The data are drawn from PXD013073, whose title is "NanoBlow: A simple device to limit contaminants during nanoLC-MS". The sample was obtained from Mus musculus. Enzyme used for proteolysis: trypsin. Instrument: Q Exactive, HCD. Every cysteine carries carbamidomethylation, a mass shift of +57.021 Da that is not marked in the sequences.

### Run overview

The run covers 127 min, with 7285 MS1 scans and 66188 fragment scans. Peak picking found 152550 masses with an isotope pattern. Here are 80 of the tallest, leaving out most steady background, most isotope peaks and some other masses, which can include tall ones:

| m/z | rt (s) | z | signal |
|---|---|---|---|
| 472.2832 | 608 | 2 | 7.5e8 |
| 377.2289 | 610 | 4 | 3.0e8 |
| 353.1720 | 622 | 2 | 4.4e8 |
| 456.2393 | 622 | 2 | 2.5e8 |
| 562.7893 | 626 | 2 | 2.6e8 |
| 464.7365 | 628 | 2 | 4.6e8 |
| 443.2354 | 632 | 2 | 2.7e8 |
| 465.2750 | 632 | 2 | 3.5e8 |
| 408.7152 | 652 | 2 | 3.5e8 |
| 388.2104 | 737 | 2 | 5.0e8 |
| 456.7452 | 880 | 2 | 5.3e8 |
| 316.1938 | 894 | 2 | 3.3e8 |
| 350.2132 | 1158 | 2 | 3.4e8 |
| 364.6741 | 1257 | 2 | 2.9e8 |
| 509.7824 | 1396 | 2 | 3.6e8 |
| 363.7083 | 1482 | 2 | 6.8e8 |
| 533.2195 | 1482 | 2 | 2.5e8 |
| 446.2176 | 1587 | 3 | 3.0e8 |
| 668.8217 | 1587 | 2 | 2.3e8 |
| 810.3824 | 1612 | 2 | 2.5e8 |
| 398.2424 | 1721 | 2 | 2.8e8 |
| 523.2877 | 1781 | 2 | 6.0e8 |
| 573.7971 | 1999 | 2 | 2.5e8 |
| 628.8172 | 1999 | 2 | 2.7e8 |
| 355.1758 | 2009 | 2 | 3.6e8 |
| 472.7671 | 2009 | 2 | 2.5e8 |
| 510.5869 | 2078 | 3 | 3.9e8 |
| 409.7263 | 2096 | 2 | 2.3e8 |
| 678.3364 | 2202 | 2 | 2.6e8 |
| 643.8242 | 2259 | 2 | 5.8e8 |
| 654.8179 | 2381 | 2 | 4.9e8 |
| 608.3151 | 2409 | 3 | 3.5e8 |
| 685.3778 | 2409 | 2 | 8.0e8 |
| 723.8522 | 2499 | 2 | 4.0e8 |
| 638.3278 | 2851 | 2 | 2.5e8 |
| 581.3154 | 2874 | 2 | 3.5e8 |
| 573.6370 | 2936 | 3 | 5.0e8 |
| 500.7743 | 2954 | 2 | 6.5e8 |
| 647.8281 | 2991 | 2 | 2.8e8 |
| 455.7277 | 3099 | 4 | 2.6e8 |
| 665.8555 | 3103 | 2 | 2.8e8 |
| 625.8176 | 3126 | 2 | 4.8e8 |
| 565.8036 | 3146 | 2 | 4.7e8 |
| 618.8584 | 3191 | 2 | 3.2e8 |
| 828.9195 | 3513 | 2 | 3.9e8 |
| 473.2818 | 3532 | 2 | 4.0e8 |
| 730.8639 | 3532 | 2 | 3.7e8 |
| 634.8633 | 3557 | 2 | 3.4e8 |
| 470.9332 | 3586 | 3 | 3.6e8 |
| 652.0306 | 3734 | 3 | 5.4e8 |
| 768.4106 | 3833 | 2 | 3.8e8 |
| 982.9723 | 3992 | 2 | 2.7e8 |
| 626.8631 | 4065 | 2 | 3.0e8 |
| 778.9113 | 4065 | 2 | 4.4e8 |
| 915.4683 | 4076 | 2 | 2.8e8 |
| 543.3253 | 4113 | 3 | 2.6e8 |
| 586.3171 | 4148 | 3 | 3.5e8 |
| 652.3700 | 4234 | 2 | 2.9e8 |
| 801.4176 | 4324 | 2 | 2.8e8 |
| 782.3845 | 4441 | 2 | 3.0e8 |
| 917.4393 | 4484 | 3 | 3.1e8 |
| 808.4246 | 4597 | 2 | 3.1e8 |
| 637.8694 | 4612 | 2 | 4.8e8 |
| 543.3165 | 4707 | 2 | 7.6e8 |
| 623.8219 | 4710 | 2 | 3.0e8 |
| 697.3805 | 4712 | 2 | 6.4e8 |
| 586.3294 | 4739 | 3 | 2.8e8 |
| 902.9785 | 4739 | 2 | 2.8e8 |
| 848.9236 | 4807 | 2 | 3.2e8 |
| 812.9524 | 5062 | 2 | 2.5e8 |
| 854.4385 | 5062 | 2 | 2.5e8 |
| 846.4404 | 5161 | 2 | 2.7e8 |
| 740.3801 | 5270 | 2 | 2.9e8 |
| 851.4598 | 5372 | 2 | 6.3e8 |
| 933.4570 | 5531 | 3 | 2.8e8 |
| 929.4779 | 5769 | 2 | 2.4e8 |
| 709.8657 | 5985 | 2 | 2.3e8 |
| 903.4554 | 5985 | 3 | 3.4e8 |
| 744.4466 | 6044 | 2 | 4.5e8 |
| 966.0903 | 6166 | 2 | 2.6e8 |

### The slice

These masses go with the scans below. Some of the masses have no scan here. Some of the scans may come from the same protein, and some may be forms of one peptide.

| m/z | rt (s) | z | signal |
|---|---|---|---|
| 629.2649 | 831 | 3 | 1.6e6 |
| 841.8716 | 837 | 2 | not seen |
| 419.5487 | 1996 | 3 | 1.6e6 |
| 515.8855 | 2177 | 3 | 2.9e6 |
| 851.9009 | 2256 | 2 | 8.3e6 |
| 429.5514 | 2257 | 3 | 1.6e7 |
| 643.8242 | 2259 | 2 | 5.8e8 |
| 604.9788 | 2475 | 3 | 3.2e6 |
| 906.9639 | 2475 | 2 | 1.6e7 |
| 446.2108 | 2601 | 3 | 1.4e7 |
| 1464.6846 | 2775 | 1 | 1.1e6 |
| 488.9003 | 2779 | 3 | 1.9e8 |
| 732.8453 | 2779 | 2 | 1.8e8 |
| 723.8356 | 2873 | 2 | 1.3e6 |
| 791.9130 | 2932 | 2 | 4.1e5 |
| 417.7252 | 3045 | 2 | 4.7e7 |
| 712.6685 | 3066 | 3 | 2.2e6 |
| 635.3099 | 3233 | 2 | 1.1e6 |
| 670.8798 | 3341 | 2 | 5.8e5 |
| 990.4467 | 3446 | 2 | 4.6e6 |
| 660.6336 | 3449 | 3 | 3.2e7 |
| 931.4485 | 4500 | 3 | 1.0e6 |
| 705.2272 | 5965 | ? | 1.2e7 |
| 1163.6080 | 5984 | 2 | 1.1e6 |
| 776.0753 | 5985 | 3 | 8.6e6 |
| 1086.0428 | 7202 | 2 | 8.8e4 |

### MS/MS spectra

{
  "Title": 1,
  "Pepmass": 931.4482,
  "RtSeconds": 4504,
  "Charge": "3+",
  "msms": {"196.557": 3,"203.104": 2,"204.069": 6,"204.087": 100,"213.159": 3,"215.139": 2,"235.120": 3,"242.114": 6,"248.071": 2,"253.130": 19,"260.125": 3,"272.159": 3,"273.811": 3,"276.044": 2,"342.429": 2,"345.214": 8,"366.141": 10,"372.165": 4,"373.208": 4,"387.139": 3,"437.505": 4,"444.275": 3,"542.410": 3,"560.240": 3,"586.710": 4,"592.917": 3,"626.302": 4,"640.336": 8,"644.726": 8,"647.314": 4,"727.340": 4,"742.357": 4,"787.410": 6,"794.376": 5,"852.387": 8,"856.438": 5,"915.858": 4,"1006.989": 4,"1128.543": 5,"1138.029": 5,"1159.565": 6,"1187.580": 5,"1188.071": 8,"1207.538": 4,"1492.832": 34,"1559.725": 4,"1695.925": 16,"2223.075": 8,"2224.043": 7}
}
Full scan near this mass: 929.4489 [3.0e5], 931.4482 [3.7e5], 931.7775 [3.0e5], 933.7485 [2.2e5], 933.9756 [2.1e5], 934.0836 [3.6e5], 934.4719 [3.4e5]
Sequence: no reliable match

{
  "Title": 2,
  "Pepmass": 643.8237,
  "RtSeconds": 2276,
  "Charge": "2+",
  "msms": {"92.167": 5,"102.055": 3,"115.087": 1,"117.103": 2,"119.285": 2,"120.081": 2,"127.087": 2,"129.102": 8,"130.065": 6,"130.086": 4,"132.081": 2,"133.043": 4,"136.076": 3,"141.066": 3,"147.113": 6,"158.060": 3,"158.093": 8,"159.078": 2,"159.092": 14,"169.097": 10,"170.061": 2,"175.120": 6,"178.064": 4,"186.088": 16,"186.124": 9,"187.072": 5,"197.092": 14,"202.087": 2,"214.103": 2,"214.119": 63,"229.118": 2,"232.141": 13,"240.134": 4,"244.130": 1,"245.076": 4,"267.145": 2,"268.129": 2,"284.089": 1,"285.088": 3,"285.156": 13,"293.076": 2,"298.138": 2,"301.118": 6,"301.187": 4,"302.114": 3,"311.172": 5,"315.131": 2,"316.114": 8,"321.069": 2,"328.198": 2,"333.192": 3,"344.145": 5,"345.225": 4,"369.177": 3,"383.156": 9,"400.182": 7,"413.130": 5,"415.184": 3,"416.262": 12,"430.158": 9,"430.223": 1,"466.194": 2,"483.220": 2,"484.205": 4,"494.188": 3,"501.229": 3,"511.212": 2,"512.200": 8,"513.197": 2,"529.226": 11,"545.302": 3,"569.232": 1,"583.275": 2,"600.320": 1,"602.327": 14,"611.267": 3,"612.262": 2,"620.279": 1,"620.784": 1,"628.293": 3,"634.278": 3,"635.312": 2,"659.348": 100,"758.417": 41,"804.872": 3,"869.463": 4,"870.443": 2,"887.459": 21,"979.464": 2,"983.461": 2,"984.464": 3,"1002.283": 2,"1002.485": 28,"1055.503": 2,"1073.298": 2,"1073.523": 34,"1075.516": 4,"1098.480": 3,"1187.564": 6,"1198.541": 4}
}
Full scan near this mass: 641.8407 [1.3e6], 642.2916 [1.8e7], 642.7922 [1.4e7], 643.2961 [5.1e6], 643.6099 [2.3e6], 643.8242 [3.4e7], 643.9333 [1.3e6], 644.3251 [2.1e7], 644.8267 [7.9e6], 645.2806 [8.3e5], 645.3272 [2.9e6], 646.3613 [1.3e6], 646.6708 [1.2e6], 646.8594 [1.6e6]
Sequence: VNADEVGGEALGR
Reliability: very high
Fragment matches: 102.055 = imm E, 158.093 = y1-NH3, 159.078 = internal AD-CO, 175.120 = y1, 186.088 = internal NA, 186.124 = a2, 187.072 = internal AD, 197.092 = b2-NH3, 214.119 = b2, 229.118 = internal EV, 232.141 = y2, 245.076 = internal DE, 267.145 = b3-H2O, 268.129 = b3-NH3, 285.156 = b3, 315.131 = internal GGEA, 316.114 = internal ADE, 328.198 = y3-NH3, 344.145 = internal DEV, 345.225 = y3, 383.156 = b4-NH3, 400.182 = b4, 415.184 = internal ADEV, 416.262 = y4, 430.158 = internal NADE, 501.229 = a5, 511.212 = b5-H2O, 512.200 = b5-NH3, 529.226 = b5, 545.302 = y5, 602.327 = y6, 611.267 = b6-NH3, 628.293 = b6, 635.312 = p-NH3(2+), 659.348 = y7, 758.417 = y8, 887.459 = y9, 1002.485 = y10, 1055.503 = b11, 1073.523 = y11, 1187.564 = y12

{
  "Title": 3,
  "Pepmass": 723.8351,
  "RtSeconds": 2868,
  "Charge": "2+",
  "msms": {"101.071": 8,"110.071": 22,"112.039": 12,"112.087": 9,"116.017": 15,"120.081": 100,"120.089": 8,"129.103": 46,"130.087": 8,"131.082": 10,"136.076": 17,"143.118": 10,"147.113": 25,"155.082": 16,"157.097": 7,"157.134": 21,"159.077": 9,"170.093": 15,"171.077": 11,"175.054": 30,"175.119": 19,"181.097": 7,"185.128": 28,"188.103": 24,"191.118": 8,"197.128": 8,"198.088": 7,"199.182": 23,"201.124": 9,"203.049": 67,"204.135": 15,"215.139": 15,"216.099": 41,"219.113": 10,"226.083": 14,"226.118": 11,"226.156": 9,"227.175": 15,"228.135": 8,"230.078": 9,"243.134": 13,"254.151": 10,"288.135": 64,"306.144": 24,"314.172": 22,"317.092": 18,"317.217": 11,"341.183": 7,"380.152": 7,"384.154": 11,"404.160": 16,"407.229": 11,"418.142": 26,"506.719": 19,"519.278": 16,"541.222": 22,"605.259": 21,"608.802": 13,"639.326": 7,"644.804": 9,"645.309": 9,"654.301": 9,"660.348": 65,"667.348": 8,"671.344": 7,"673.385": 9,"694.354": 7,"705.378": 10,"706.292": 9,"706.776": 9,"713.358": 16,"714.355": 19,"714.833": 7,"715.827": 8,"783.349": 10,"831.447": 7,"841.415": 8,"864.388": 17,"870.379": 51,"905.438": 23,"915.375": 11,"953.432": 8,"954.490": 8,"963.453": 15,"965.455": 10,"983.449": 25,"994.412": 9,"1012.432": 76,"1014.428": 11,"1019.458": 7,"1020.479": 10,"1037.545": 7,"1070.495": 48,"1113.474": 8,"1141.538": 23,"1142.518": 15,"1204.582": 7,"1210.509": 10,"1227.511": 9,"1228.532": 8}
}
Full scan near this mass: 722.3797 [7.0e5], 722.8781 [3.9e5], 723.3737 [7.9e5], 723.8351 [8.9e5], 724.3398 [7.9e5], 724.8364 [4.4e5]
Sequence: GTFASLSELHCD(-18.01)K
Reliability: high
Fragment matches: 110.071 = imm H, 120.081 = imm F, 129.103 = y1-H2O, 130.087 = y1-NH3, 131.082 = a2, 147.113 = y1, 159.077 = b2, 226.118 = y2-H2O, 288.135 = b3-H2O, 306.144 = b3, 404.160 = y3, 541.222 = y4, 644.804 = y11(2+), 645.309 = y11(2+) M+1, 654.301 = y5, 714.833 = p-H2O(2+), 783.349 = y6, 870.379 = y7, 965.455 = y8-H2O, 983.449 = y8, 1070.495 = y9, 1141.538 = y10

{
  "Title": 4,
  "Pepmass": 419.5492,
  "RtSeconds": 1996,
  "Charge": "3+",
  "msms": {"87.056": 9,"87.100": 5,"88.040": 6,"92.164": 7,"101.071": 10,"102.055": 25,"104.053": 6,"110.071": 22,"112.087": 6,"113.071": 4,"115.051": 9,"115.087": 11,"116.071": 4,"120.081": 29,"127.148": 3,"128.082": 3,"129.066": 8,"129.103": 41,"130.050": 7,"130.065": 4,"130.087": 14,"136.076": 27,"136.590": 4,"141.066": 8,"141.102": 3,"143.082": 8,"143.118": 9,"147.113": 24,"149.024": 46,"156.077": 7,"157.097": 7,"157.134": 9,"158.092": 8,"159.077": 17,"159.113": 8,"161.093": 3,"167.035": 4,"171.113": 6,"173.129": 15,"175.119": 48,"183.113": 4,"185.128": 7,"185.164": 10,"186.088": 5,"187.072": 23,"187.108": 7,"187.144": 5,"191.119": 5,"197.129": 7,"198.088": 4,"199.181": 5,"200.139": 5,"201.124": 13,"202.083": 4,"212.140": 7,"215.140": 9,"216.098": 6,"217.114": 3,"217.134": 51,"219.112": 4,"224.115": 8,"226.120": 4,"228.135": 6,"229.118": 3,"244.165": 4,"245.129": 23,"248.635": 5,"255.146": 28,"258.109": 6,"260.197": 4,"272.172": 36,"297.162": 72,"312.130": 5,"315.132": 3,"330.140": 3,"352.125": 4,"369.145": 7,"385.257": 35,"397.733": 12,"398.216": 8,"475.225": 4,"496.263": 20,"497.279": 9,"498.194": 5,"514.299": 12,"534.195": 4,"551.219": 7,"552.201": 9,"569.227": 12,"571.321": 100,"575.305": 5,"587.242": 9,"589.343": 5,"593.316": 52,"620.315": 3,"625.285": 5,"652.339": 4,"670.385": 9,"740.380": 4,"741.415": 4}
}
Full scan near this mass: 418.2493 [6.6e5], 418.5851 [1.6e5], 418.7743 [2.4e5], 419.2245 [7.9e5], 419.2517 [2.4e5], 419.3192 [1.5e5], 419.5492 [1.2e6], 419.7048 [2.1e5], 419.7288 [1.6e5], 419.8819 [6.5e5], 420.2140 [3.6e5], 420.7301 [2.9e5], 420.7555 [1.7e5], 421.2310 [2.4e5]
Sequence: GGSQGEAVGELPR
Reliability: very high
Fragment matches: 87.056 = a2, 101.071 = imm Q, 102.055 = imm E, 112.087 = imm R-NH3, 115.051 = b2, 136.590 = y2(2+), 158.092 = y1-NH3, 175.119 = y1, 202.083 = b3, 228.135 = internal AVG, 255.146 = y2-NH3, 258.109 = internal GEA, 272.172 = y2, 312.130 = b4-H2O, 315.132 = internal QGE, 330.140 = b4, 385.257 = y3, 498.194 = b6-H2O, 514.299 = y4, 569.227 = b7-H2O, 571.321 = y5, 587.242 = b7, 670.385 = y6

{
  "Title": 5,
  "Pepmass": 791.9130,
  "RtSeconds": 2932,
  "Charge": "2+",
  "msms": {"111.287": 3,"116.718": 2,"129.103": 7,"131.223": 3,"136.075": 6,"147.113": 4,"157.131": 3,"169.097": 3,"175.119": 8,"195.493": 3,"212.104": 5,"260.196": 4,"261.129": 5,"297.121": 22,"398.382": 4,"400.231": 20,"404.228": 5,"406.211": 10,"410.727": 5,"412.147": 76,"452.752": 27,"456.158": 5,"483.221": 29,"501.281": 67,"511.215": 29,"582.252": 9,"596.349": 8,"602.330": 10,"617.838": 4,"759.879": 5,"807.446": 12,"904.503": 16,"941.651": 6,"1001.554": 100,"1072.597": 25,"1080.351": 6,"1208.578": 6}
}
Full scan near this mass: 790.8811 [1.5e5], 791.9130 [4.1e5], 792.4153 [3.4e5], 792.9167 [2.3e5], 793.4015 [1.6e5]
Sequence: (-17.03)-QGQDVAPPPNPVPQR
Reliability: very high
Fragment matches: 169.097 = internal AP, 175.119 = y1, 212.104 = internal PN, 297.121 = b3, 400.231 = y3, 404.228 = y7(2+), 406.211 = internal PPPN, 412.147 = b4, 452.752 = y8(2+), 483.221 = a5, 501.281 = y9(2+), 511.215 = b5, 582.252 = b6, 596.349 = y5, 602.330 = internal PPPNPV, 807.446 = y7, 904.503 = y8, 1001.554 = y9, 1072.597 = y10

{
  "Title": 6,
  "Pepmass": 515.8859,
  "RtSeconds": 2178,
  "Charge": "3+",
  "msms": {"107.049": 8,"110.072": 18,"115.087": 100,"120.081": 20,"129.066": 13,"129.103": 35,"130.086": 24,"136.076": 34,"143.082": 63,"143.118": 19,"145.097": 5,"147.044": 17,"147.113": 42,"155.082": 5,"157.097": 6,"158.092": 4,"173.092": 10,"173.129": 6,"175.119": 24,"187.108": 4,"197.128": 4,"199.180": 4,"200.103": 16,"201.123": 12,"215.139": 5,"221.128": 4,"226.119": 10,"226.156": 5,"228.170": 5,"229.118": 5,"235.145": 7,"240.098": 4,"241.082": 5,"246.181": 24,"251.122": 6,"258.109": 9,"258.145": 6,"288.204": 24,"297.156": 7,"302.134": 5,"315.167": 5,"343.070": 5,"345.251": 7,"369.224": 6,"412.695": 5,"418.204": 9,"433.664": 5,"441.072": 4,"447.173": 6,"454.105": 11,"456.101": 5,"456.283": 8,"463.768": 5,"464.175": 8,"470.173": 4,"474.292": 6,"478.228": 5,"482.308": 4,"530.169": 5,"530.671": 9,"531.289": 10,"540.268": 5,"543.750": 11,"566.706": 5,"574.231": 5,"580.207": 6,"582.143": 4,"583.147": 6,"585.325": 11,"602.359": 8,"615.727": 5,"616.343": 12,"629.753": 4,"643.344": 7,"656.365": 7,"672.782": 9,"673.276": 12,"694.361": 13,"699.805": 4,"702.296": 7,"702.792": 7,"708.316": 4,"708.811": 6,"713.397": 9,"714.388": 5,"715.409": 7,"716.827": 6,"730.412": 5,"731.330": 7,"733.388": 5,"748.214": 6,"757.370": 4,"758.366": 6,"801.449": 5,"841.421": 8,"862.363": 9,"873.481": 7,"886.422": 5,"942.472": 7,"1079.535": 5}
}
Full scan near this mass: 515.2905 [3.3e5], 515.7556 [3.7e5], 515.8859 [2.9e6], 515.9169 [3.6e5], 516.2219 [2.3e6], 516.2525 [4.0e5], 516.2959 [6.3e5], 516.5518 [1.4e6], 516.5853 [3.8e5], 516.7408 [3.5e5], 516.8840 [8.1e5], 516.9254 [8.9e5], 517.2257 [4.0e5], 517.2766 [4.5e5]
Sequence: AAGAEEYAQQEVVK, carrying an iron(III) ion in place of three protons (+52.911 Da) at an undetermined site
Reliability: high
Fragment matches: 115.087 = a2, 129.103 = y1-H2O, 130.086 = y1-NH3, 136.076 = imm Y, 143.082 = b2, 147.113 = y1, 173.129 = y3(2+), 200.103 = b3, 228.170 = y2-H2O, 246.181 = y2, 345.251 = y3, 456.283 = y4-H2O, 474.292 = y4, 582.143 = b6, 585.325 = y5-NH3, 602.359 = y5, 702.296 = y12(2+), 702.792 = y12(2+) M+1, 730.412 = y6, 801.449 = y7

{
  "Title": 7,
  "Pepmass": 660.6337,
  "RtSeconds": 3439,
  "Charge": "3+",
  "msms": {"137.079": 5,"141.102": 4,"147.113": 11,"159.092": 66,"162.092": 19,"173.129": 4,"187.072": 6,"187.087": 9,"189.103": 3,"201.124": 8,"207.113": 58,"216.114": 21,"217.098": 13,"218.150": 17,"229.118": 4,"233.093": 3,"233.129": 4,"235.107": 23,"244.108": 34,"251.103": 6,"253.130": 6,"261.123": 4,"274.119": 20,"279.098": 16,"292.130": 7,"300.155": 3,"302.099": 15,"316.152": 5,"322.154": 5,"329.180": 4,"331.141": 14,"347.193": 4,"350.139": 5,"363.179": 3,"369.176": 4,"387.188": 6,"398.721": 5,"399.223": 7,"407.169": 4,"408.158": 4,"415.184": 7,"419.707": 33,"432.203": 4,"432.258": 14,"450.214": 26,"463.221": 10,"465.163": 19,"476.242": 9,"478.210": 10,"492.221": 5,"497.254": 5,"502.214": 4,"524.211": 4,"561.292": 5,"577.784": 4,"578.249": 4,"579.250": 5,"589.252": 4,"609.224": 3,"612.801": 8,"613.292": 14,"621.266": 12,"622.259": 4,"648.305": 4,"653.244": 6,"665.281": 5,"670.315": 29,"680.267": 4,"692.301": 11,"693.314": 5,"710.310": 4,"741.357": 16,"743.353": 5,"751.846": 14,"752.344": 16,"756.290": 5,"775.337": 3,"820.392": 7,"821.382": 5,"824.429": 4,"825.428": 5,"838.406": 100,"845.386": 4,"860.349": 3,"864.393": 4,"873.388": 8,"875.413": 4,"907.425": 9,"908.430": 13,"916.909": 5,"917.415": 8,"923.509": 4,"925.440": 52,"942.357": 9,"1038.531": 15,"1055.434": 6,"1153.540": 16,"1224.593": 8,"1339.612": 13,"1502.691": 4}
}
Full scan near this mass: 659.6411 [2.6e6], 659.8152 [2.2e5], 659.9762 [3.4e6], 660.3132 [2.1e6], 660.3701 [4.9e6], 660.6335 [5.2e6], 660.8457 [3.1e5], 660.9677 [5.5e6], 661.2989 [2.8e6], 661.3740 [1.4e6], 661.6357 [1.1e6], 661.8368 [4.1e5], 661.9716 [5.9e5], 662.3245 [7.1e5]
Sequence: FSGWYDADLSPAGHEEAK
Reliability: very high
Fragment matches: 147.113 = y1, 159.092 = imm W, 187.072 = internal DA, 201.124 = y2-NH3, 207.113 = a2, 216.114 = internal GW-CO, 217.098 = b2-H2O, 218.150 = y2, 229.118 = internal DL, 235.107 = b2, 244.108 = internal GW, 251.103 = internal YD-CO, 274.119 = b3-H2O, 279.098 = internal YD, 292.130 = b3, 300.155 = internal ADL, 302.099 = internal DAD, 316.152 = internal DLS, 329.180 = y3-H2O, 331.141 = internal SGW, 347.193 = y3, 363.179 = internal PAGH, 387.188 = internal ADLS, 407.169 = internal GWY, 415.184 = internal DADL, 419.707 = y8(2+), 450.214 = a4, 463.221 = y9(2+), 465.163 = internal YDAD, 476.242 = y4, 478.210 = b4, 492.221 = internal PAGHE, 612.801 = y12(2+), 613.292 = y5, 621.266 = internal PAGHEE, 670.315 = y6, 741.357 = y7, 751.846 = y14(2+), 752.344 = y14(2+) M+1, 756.290 = b6, 820.392 = y8-H2O, 821.382 = y8-NH3, 838.406 = y8, 864.393 = y16-H2O(2+), 873.388 = y16(2+), 907.425 = y9-H2O, 916.909 = y17(2+), 917.415 = y17(2+) M+1, 925.440 = y9, 942.357 = b8, 1038.531 = y10, 1055.434 = b9, 1153.540 = y11, 1224.593 = y12, 1339.612 = y13, 1502.691 = y14

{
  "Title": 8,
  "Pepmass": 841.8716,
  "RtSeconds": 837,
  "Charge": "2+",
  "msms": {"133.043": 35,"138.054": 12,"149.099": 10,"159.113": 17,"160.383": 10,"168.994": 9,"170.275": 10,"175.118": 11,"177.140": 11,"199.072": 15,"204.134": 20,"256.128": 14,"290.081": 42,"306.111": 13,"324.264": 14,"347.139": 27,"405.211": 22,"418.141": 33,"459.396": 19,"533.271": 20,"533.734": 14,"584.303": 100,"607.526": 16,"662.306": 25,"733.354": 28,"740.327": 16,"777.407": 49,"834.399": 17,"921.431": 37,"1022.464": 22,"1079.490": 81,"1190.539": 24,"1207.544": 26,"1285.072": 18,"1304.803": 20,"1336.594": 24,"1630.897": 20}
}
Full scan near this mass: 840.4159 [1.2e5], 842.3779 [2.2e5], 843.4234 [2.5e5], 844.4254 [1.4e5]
Sequence: SVCEQGTSTAEQNSGK
Reliability: very high
Fragment matches: 133.043 = imm C(cam), 159.113 = a2, 204.134 = y2, 290.081 = internal CE, 347.139 = b3, 405.211 = y4, 418.141 = internal CEQ, 533.271 = y5, 662.306 = y6, 733.354 = y7, 834.399 = y8, 921.431 = y9, 1022.464 = y10, 1079.490 = y11, 1190.539 = y12-NH3, 1207.544 = y12, 1336.594 = y13

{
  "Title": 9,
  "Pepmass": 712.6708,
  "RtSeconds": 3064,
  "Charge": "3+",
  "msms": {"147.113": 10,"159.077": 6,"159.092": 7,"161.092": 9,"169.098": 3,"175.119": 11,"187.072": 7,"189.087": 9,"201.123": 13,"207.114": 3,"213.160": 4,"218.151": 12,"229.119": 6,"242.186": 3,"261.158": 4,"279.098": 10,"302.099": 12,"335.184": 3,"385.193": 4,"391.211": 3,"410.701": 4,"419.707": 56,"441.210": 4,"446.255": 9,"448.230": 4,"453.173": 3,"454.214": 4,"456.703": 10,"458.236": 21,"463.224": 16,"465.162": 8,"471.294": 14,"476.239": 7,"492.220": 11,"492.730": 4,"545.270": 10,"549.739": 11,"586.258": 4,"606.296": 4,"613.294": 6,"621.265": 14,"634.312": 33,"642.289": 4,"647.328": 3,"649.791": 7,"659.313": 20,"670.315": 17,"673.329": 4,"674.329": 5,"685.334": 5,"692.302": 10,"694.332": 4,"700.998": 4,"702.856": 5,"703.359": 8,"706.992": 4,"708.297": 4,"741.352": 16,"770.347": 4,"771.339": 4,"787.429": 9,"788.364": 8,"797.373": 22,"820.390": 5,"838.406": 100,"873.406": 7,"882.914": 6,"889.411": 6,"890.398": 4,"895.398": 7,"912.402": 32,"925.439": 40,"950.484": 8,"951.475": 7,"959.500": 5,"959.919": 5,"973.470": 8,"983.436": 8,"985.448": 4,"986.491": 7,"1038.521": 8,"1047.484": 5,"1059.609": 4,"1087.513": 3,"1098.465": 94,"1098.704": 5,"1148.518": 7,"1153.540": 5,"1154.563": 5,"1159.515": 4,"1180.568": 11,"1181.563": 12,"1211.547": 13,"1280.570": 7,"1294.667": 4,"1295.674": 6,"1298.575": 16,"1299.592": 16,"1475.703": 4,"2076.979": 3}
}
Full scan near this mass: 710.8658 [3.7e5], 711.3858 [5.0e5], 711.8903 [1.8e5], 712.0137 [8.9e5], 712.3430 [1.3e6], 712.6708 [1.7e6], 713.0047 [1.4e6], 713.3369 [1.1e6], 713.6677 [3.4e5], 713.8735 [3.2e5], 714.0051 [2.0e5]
Relative to scan 7, the neutral mass is about 156.11 Da heavier. Recurring here: scan 7's y6, y7, y8, y8(2+), y9, y9(2+), y10 and y11. Shifted by that mass: that scan's b2 to 391.211 (b3 here), b3 to 448.230 (b4 here), b4 to 634.312 (b5 here), b6 to 912.402 (b7 here), b8 to 1098.465 (b9 here).
Sequence: RFSGWYDADLSPAGHEEAK
Reliability: very high
Fragment matches: 147.113 = y1, 159.077 = internal DA-CO, 159.092 = imm W, 169.098 = internal PA, 187.072 = internal DA, 201.123 = y2-NH3, 218.151 = y2, 229.119 = internal DL, 279.098 = internal YD, 302.099 = internal DAD, 391.211 = b3, 410.701 = y8-H2O(2+), 419.707 = y8(2+), 448.230 = b4, 453.173 = internal GHEE, 454.214 = y9-H2O(2+), 456.703 = b7(2+), 463.224 = y9(2+), 465.162 = internal YDAD, 476.239 = y4, 492.220 = b8(2+), 549.739 = b9(2+), 613.294 = y5, 621.265 = internal PAGHEE, 634.312 = b5, 649.791 = b11(2+), 670.315 = y6, 706.992 = p-NH3(3+), 741.352 = y7, 797.373 = b6, 820.390 = y8-H2O, 838.406 = y8, 895.398 = b16(2+), 912.402 = b7, 925.439 = y9, 959.919 = b17(2+), 983.436 = b8, 1038.521 = y10, 1098.465 = b9, 1153.540 = y11, 1211.547 = b10, 1280.570 = b11-H2O, 1298.575 = b11

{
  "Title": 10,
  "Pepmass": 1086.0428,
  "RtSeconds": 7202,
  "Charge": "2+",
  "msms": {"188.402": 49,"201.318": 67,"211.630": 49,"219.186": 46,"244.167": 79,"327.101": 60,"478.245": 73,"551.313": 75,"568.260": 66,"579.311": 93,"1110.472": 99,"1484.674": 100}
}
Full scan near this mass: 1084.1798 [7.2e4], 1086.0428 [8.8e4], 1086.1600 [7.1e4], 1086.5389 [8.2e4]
Sequence: (-17.03)-QLSPGIIQQLLSCSCQMPK
Reliability: low
Fragment matches: 244.167 = y2, 579.311 = b6, 1110.472 = y9

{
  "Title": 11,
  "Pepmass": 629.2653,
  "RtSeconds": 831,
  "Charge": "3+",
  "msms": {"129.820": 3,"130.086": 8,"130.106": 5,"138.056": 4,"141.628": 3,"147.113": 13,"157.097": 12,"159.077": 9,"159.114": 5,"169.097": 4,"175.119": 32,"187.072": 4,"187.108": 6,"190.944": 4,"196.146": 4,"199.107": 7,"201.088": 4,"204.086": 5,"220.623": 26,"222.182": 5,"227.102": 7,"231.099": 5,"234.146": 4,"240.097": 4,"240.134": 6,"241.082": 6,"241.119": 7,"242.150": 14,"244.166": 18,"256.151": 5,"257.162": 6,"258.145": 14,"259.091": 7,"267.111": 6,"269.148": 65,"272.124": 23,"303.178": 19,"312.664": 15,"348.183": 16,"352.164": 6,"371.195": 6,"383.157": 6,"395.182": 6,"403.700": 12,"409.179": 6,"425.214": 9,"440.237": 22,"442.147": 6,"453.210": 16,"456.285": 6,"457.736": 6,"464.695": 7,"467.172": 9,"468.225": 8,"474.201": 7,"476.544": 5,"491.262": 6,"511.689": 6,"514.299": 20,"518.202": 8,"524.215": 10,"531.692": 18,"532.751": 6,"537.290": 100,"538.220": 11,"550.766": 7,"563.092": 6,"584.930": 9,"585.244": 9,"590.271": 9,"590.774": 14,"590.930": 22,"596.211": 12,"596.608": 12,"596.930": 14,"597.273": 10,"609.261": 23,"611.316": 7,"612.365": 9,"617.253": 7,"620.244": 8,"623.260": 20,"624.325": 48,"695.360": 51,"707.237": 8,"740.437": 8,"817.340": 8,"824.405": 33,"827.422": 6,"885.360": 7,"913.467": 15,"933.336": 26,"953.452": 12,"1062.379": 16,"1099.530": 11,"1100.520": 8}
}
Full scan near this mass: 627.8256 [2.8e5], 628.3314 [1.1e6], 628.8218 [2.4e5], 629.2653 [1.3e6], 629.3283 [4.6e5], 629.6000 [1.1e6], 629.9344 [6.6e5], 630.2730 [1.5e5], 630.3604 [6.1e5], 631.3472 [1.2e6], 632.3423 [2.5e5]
Sequence: VSEHSS(+79.97)PEEEASPHQR
Reliability: moderate
Other possibilities: VSEHS(+79.97)SPEEEASPHQR (very low)
Same sequence; the site is what is uncertain.
Fragment matches for the first candidate: 159.077 = internal AS, 159.114 = a2, 169.097 = b2-H2O, 175.119 = y1, 187.108 = b2, 199.107 = internal PE-CO, 201.088 = internal EA, 220.623 = y3(2+), 227.102 = internal PE, 231.099 = internal EE-CO, 241.082 = internal EE-H2O, 259.091 = internal EE, 267.111 = internal EH, 269.148 = y4(2+), 303.178 = y2, 312.664 = y5(2+), 348.183 = y6(2+), 403.700 = y7-H2O(2+), 425.214 = a4, 440.237 = y3, 453.210 = b4, 467.172 = b8(2+), 468.225 = y8-H2O(2+), 524.215 = y13(3+), 531.692 = b9(2+), 537.290 = y4, 590.271 = y10(2+), 596.211 = b10(2+), 596.608 = p-H3PO4(3+), 609.261 = b6-H3PO4, 623.260 = p-H2O(3+), 624.325 = y5, 695.360 = y6, 707.237 = b6, 824.405 = y7, 933.336 = b8, 953.452 = y8, 1062.379 = b9

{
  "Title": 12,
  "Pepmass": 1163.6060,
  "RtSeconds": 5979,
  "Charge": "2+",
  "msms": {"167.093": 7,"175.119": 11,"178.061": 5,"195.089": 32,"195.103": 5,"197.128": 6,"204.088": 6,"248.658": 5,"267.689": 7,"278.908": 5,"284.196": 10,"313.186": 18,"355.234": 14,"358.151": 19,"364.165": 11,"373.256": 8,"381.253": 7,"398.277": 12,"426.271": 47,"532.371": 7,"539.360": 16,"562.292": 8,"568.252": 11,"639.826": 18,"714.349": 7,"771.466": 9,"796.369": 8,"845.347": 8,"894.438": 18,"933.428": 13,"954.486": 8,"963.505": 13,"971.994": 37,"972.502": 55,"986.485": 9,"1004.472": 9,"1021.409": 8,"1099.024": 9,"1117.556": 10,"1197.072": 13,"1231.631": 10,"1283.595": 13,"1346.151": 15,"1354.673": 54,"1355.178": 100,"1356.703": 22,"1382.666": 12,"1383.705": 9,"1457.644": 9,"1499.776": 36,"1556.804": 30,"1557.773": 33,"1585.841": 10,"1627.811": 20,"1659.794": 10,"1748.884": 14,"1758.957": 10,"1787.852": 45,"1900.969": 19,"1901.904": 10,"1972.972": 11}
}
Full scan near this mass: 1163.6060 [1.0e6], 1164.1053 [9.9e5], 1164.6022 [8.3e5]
Sequence: GLIAAICAGPTALLAHEVGFGCK
Reliability: very high
Fragment matches: 284.196 = b3, 355.234 = b4, 364.165 = y3, 398.277 = a5, 426.271 = b5, 539.360 = b6, 568.252 = y5, 796.369 = y7, 894.438 = y17(2+), 933.428 = y8, 986.485 = y19(2+), 1004.472 = y9, 1117.556 = y10, 1499.776 = y14, 1556.804 = y15, 1627.811 = y16, 1758.957 = b18, 1787.852 = y17, 1900.969 = y18

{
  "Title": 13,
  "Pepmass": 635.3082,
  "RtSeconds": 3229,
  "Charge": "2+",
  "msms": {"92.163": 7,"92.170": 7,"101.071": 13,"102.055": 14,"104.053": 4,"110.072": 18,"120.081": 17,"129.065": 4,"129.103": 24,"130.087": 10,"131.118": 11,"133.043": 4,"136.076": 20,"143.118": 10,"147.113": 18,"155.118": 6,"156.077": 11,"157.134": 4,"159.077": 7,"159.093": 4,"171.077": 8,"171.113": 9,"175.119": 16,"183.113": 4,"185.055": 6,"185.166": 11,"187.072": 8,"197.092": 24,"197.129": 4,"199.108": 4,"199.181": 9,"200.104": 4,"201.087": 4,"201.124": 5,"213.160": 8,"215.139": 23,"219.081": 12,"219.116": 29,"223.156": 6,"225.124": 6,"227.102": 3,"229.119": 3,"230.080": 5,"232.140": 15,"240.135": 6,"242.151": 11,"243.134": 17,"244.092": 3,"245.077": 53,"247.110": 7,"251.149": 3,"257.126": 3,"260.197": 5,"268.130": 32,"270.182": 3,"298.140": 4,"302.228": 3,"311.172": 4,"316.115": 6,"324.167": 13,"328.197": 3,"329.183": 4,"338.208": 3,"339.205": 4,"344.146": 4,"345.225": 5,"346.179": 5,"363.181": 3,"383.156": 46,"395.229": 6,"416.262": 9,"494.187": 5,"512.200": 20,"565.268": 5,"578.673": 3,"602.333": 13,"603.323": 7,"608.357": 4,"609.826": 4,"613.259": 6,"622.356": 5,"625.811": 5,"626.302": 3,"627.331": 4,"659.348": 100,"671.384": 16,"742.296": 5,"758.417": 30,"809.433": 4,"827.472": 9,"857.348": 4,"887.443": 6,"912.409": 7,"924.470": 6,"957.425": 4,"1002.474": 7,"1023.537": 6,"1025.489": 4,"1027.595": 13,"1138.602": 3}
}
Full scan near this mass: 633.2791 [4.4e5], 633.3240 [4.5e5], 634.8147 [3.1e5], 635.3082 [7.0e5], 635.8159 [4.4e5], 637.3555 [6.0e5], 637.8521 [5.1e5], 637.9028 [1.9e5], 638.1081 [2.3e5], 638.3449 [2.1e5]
Compared with scan 2, this peptide measures about 17.03 Da lighter. Recurring here: scan 2's y1, y2, y3, y4, y7 and y8. Shifted by that mass: that scan's b2 to 197.092, b3 to 268.130, b4 to 383.156, b5 to 512.200.
Sequence: VN(-17.03)ADEVGGEALGR
Reliability: moderate
Fragment matches: 102.055 = imm E, 175.119 = y1, 197.092 = b2, 232.140 = y2, 240.135 = a3, 242.151 = internal ALG, 244.092 = internal GGE, 268.130 = b3, 316.115 = internal ADE, 328.197 = y3-NH3, 344.146 = internal DEV, 345.225 = y3, 383.156 = b4, 416.262 = y4, 494.187 = b5-H2O, 512.200 = b5, 626.302 = p-H2O(2+), 659.348 = y7, 758.417 = y8

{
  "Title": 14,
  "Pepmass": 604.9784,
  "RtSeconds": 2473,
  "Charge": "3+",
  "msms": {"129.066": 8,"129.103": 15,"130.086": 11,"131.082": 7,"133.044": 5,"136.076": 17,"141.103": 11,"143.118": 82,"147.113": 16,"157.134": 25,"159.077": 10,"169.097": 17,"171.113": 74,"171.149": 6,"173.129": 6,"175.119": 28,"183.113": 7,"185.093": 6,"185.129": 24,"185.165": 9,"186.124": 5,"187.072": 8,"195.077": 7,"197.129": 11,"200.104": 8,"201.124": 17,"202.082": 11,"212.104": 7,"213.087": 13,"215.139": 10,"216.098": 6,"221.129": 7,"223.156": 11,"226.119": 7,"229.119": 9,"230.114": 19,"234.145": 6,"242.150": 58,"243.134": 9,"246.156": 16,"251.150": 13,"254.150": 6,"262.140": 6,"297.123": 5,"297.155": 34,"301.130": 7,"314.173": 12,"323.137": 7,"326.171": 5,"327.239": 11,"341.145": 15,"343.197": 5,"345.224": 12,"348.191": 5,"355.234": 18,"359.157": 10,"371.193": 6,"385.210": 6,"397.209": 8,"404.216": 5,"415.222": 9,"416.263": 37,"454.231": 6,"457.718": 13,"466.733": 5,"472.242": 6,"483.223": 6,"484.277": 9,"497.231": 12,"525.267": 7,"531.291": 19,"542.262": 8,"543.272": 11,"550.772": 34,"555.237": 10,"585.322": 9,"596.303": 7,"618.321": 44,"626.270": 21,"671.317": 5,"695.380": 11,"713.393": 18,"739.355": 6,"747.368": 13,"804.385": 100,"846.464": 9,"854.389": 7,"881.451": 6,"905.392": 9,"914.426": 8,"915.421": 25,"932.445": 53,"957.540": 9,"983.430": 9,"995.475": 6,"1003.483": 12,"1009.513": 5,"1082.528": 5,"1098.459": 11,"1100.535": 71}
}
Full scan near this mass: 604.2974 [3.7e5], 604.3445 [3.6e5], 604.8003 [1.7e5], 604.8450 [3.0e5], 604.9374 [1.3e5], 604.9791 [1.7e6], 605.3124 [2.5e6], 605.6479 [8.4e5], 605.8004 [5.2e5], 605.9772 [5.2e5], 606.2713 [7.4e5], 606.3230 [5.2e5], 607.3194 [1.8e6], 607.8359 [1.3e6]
Sequence: AVAIETQPAQGESDAVAR
Reliability: very high
Fragment matches: 141.103 = internal PA-CO, 143.118 = a2, 157.134 = internal AI-CO, 159.077 = internal GE-CO, 169.097 = internal PA, 171.113 = b2, 175.119 = y1, 185.129 = internal AI, 187.072 = internal GE, 200.104 = internal AQ, 212.104 = internal TQ-H2O, 215.139 = internal IE-CO, 226.119 = internal QP, 230.114 = internal TQ, 242.150 = b3, 243.134 = internal IE, 246.156 = y2, 297.155 = internal QPA, 314.173 = internal AIE, 327.239 = a4, 341.145 = internal ETQ-H2O, 345.224 = y3, 355.234 = b4, 359.157 = internal ETQ, 415.222 = internal AIET, 416.263 = y4, 457.718 = y9-H2O(2+), 472.242 = internal IETQ, 483.223 = internal PAQGE, 484.277 = b5, 531.291 = y5, 542.262 = y11-NH3(2+), 550.772 = y11(2+), 585.322 = b6, 618.321 = y6, 695.380 = b7-H2O, 747.368 = y7, 804.385 = y8, 914.426 = y9-H2O, 915.421 = y9-NH3, 932.445 = y9, 1003.483 = y10, 1082.528 = y11-H2O, 1100.535 = y11

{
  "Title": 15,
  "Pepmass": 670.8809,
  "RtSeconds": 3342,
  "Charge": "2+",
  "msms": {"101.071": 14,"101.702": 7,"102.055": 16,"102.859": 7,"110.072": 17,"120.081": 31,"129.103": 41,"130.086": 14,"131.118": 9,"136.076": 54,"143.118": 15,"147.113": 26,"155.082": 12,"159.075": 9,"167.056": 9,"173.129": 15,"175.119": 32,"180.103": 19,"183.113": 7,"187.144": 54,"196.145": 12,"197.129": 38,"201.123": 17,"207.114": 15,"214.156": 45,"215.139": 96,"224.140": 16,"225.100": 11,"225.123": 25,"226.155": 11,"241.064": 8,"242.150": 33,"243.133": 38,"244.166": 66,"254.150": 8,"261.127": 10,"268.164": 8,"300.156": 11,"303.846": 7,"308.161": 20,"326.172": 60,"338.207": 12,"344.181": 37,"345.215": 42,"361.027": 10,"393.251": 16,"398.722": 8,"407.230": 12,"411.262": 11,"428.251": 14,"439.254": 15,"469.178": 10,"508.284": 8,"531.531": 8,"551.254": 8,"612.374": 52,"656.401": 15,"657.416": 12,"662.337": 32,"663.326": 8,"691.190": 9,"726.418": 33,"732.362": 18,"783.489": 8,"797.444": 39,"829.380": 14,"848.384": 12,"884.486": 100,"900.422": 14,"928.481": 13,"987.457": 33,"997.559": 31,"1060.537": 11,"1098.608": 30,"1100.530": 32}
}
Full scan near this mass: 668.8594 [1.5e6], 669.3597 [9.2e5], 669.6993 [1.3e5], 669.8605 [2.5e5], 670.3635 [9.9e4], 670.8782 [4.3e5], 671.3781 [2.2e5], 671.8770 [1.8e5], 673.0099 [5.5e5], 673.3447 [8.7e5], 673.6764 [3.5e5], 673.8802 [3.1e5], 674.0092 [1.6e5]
Sequence: ELTLSANPGITPK
Reliability: very high
Fragment matches: 102.055 = a1, 129.103 = y1-H2O, 130.086 = y1-NH3, 147.113 = y1, 155.082 = internal PG, 159.075 = internal SA, 173.129 = internal LS-CO, 183.113 = internal LS-H2O, 201.123 = internal LS, 215.139 = a2, 225.123 = b2-H2O, 226.155 = y2-H2O, 243.133 = b2, 244.166 = y2, 268.164 = internal PGI, 326.172 = b3-H2O, 344.181 = b3, 345.215 = y3, 439.254 = b4-H2O, 612.374 = y6, 726.418 = y7, 797.444 = y8, 884.486 = y9, 997.559 = y10, 1098.608 = y11
Another precursor seems to contribute: QLLSASYEFQR/2 at m/z 671.35, with 175.119 = y1, 242.150 = b2, 829.380 = y6, 900.422 = y7, 987.457 = y8, 1100.530 = y9

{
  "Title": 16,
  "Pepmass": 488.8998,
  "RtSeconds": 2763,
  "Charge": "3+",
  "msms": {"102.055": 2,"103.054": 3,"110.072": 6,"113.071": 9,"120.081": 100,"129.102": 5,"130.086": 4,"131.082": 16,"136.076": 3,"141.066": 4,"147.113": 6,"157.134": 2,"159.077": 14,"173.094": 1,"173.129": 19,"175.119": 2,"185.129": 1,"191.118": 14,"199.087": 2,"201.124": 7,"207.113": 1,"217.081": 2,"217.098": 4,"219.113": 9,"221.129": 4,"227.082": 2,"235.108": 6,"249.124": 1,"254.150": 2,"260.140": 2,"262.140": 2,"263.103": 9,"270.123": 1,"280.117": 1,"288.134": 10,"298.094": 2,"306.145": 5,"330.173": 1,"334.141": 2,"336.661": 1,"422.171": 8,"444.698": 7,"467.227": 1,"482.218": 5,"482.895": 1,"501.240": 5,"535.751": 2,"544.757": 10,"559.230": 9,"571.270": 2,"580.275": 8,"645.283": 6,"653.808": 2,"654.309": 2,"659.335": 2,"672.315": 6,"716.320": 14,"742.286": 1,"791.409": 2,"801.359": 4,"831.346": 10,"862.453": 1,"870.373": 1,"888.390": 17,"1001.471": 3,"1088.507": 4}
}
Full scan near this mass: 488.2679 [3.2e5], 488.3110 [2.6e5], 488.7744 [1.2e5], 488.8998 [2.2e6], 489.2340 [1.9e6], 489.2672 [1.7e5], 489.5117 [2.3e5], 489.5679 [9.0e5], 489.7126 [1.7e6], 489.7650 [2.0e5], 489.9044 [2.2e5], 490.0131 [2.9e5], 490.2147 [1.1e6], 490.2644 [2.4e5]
Relative to scan 3, this peptide measures about 18.02 Da heavier. Recurring here: that scan's b2, b3 and y1. Shifted by that mass: that scan's y3 to 422.171, y5 to 672.315, y6 to 801.359, y7 to 888.390, y8 to 1001.471.
Sequence: GTFASLSELHCDK
Reliability: very high
Fragment matches: 102.055 = imm E, 110.072 = imm H, 120.081 = imm F, 129.102 = y1-H2O, 130.086 = y1-NH3, 131.082 = a2, 141.066 = b2-H2O, 147.113 = y1, 159.077 = b2, 173.129 = internal SL-CO, 191.118 = internal FA-CO, 201.124 = internal SL, 217.081 = internal SE, 219.113 = internal FA, 221.129 = internal TF-CO, 249.124 = internal TF, 262.140 = y2, 280.117 = y4(2+), 288.134 = b3-H2O, 306.145 = b3, 336.661 = y5(2+), 422.171 = y3, 444.698 = y7(2+), 467.227 = internal SELH, 482.895 = p-H2O(3+), 501.240 = y8(2+), 535.751 = y9-H2O(2+), 544.757 = y9(2+), 559.230 = y4, 571.270 = y10-H2O(2+), 580.275 = y10(2+), 653.808 = y11(2+), 654.309 = y5-H2O, 672.315 = y5, 801.359 = y6, 870.373 = y7-H2O, 888.390 = y7, 1001.471 = y8, 1088.507 = y9
Another precursor seems to contribute: FDAYCFR/2 at m/z 489.71, with 175.119 = y1, 263.103 = b2, 334.141 = b3, 482.218 = y3, 645.283 = y4, 716.320 = y5, 831.346 = y6

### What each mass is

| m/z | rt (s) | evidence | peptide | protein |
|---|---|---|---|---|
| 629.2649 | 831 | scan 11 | VSEHSS(+79.97)PEEEASPHQR (site uncertain) | Ppp1r1b |
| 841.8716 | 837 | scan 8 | SVCEQGTSTAEQNSGK | Tp53bp1 |
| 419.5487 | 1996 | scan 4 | GGSQGEAVGELPR | Cnp |
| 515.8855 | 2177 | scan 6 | AAGAEEYAQQEVVK + an iron(III) ion in place of three protons (+52.911 Da) (site open) | Cnp |
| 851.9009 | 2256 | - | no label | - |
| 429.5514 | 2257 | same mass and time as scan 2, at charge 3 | VNADEVGGEALGR | a variant or close relative of Hbb-b1 |
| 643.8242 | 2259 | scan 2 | VNADEVGGEALGR | a variant or close relative of Hbb-b1 |
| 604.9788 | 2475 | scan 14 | AVAIETQPAQGESDAVAR | Map6 |
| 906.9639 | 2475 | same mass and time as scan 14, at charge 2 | AVAIETQPAQGESDAVAR | Map6 |
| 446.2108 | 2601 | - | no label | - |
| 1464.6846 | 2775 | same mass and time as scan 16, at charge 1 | GTFASLSELHCDK | Hbb-b1 (or a close relative) |
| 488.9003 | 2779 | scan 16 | GTFASLSELHCDK | Hbb-b1 (or a close relative) |
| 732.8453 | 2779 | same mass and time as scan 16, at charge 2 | GTFASLSELHCDK | Hbb-b1 (or a close relative) |
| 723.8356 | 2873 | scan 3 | GTFASLSELHCD(-18.01)K | Hbb-b1 (or a close relative) |
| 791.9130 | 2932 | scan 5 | (-17.03)-QGQDVAPPPNPVPQR | a variant or close relative of Mapre3 |
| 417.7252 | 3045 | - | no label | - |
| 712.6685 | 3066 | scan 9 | RFSGWYDADLSPAGHEEAK | Pgam1 |
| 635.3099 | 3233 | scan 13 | VN(-17.03)ADEVGGEALGR (uncertain) | a variant or close relative of Hbb-b1, if the peptide is right |
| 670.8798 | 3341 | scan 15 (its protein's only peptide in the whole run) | ELTLSANPGITPK | Lrrc73 (rests on one peptide) |
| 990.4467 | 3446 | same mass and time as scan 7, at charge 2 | FSGWYDADLSPAGHEEAK | Pgam1 |
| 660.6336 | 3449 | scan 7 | FSGWYDADLSPAGHEEAK | Pgam1 |
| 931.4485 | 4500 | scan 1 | no label | - |
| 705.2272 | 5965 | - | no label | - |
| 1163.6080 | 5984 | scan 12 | GLIAAICAGPTALLAHEVGFGCK | Park7 |
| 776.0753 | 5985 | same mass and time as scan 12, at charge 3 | GLIAAICAGPTALLAHEVGFGCK | Park7 |
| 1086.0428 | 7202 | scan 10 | (-17.03)-QLSPGIIQQLLSCSCQMPK (uncertain) | Slc39a12, if the peptide is right |

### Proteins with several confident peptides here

- Scans 2, 3 and 16: 2 peptides of Hemoglobin subunit beta-1 (Hbb-b1, P02088) or of its close relatives. Scan 13 may belong here too.
- Scans 4 and 6: 2 peptides of 2',3'-cyclic-nucleotide 3'-phosphodiesterase (Cnp, P16330). These scans cover residues 261-274 and 356-368 of its 420 residues.
- Scans 7 and 9: 2 peptides of Phosphoglycerate mutase 1 (Pgam1, Q9DBJ1). These scans cover residues 21-39 of its 254 residues.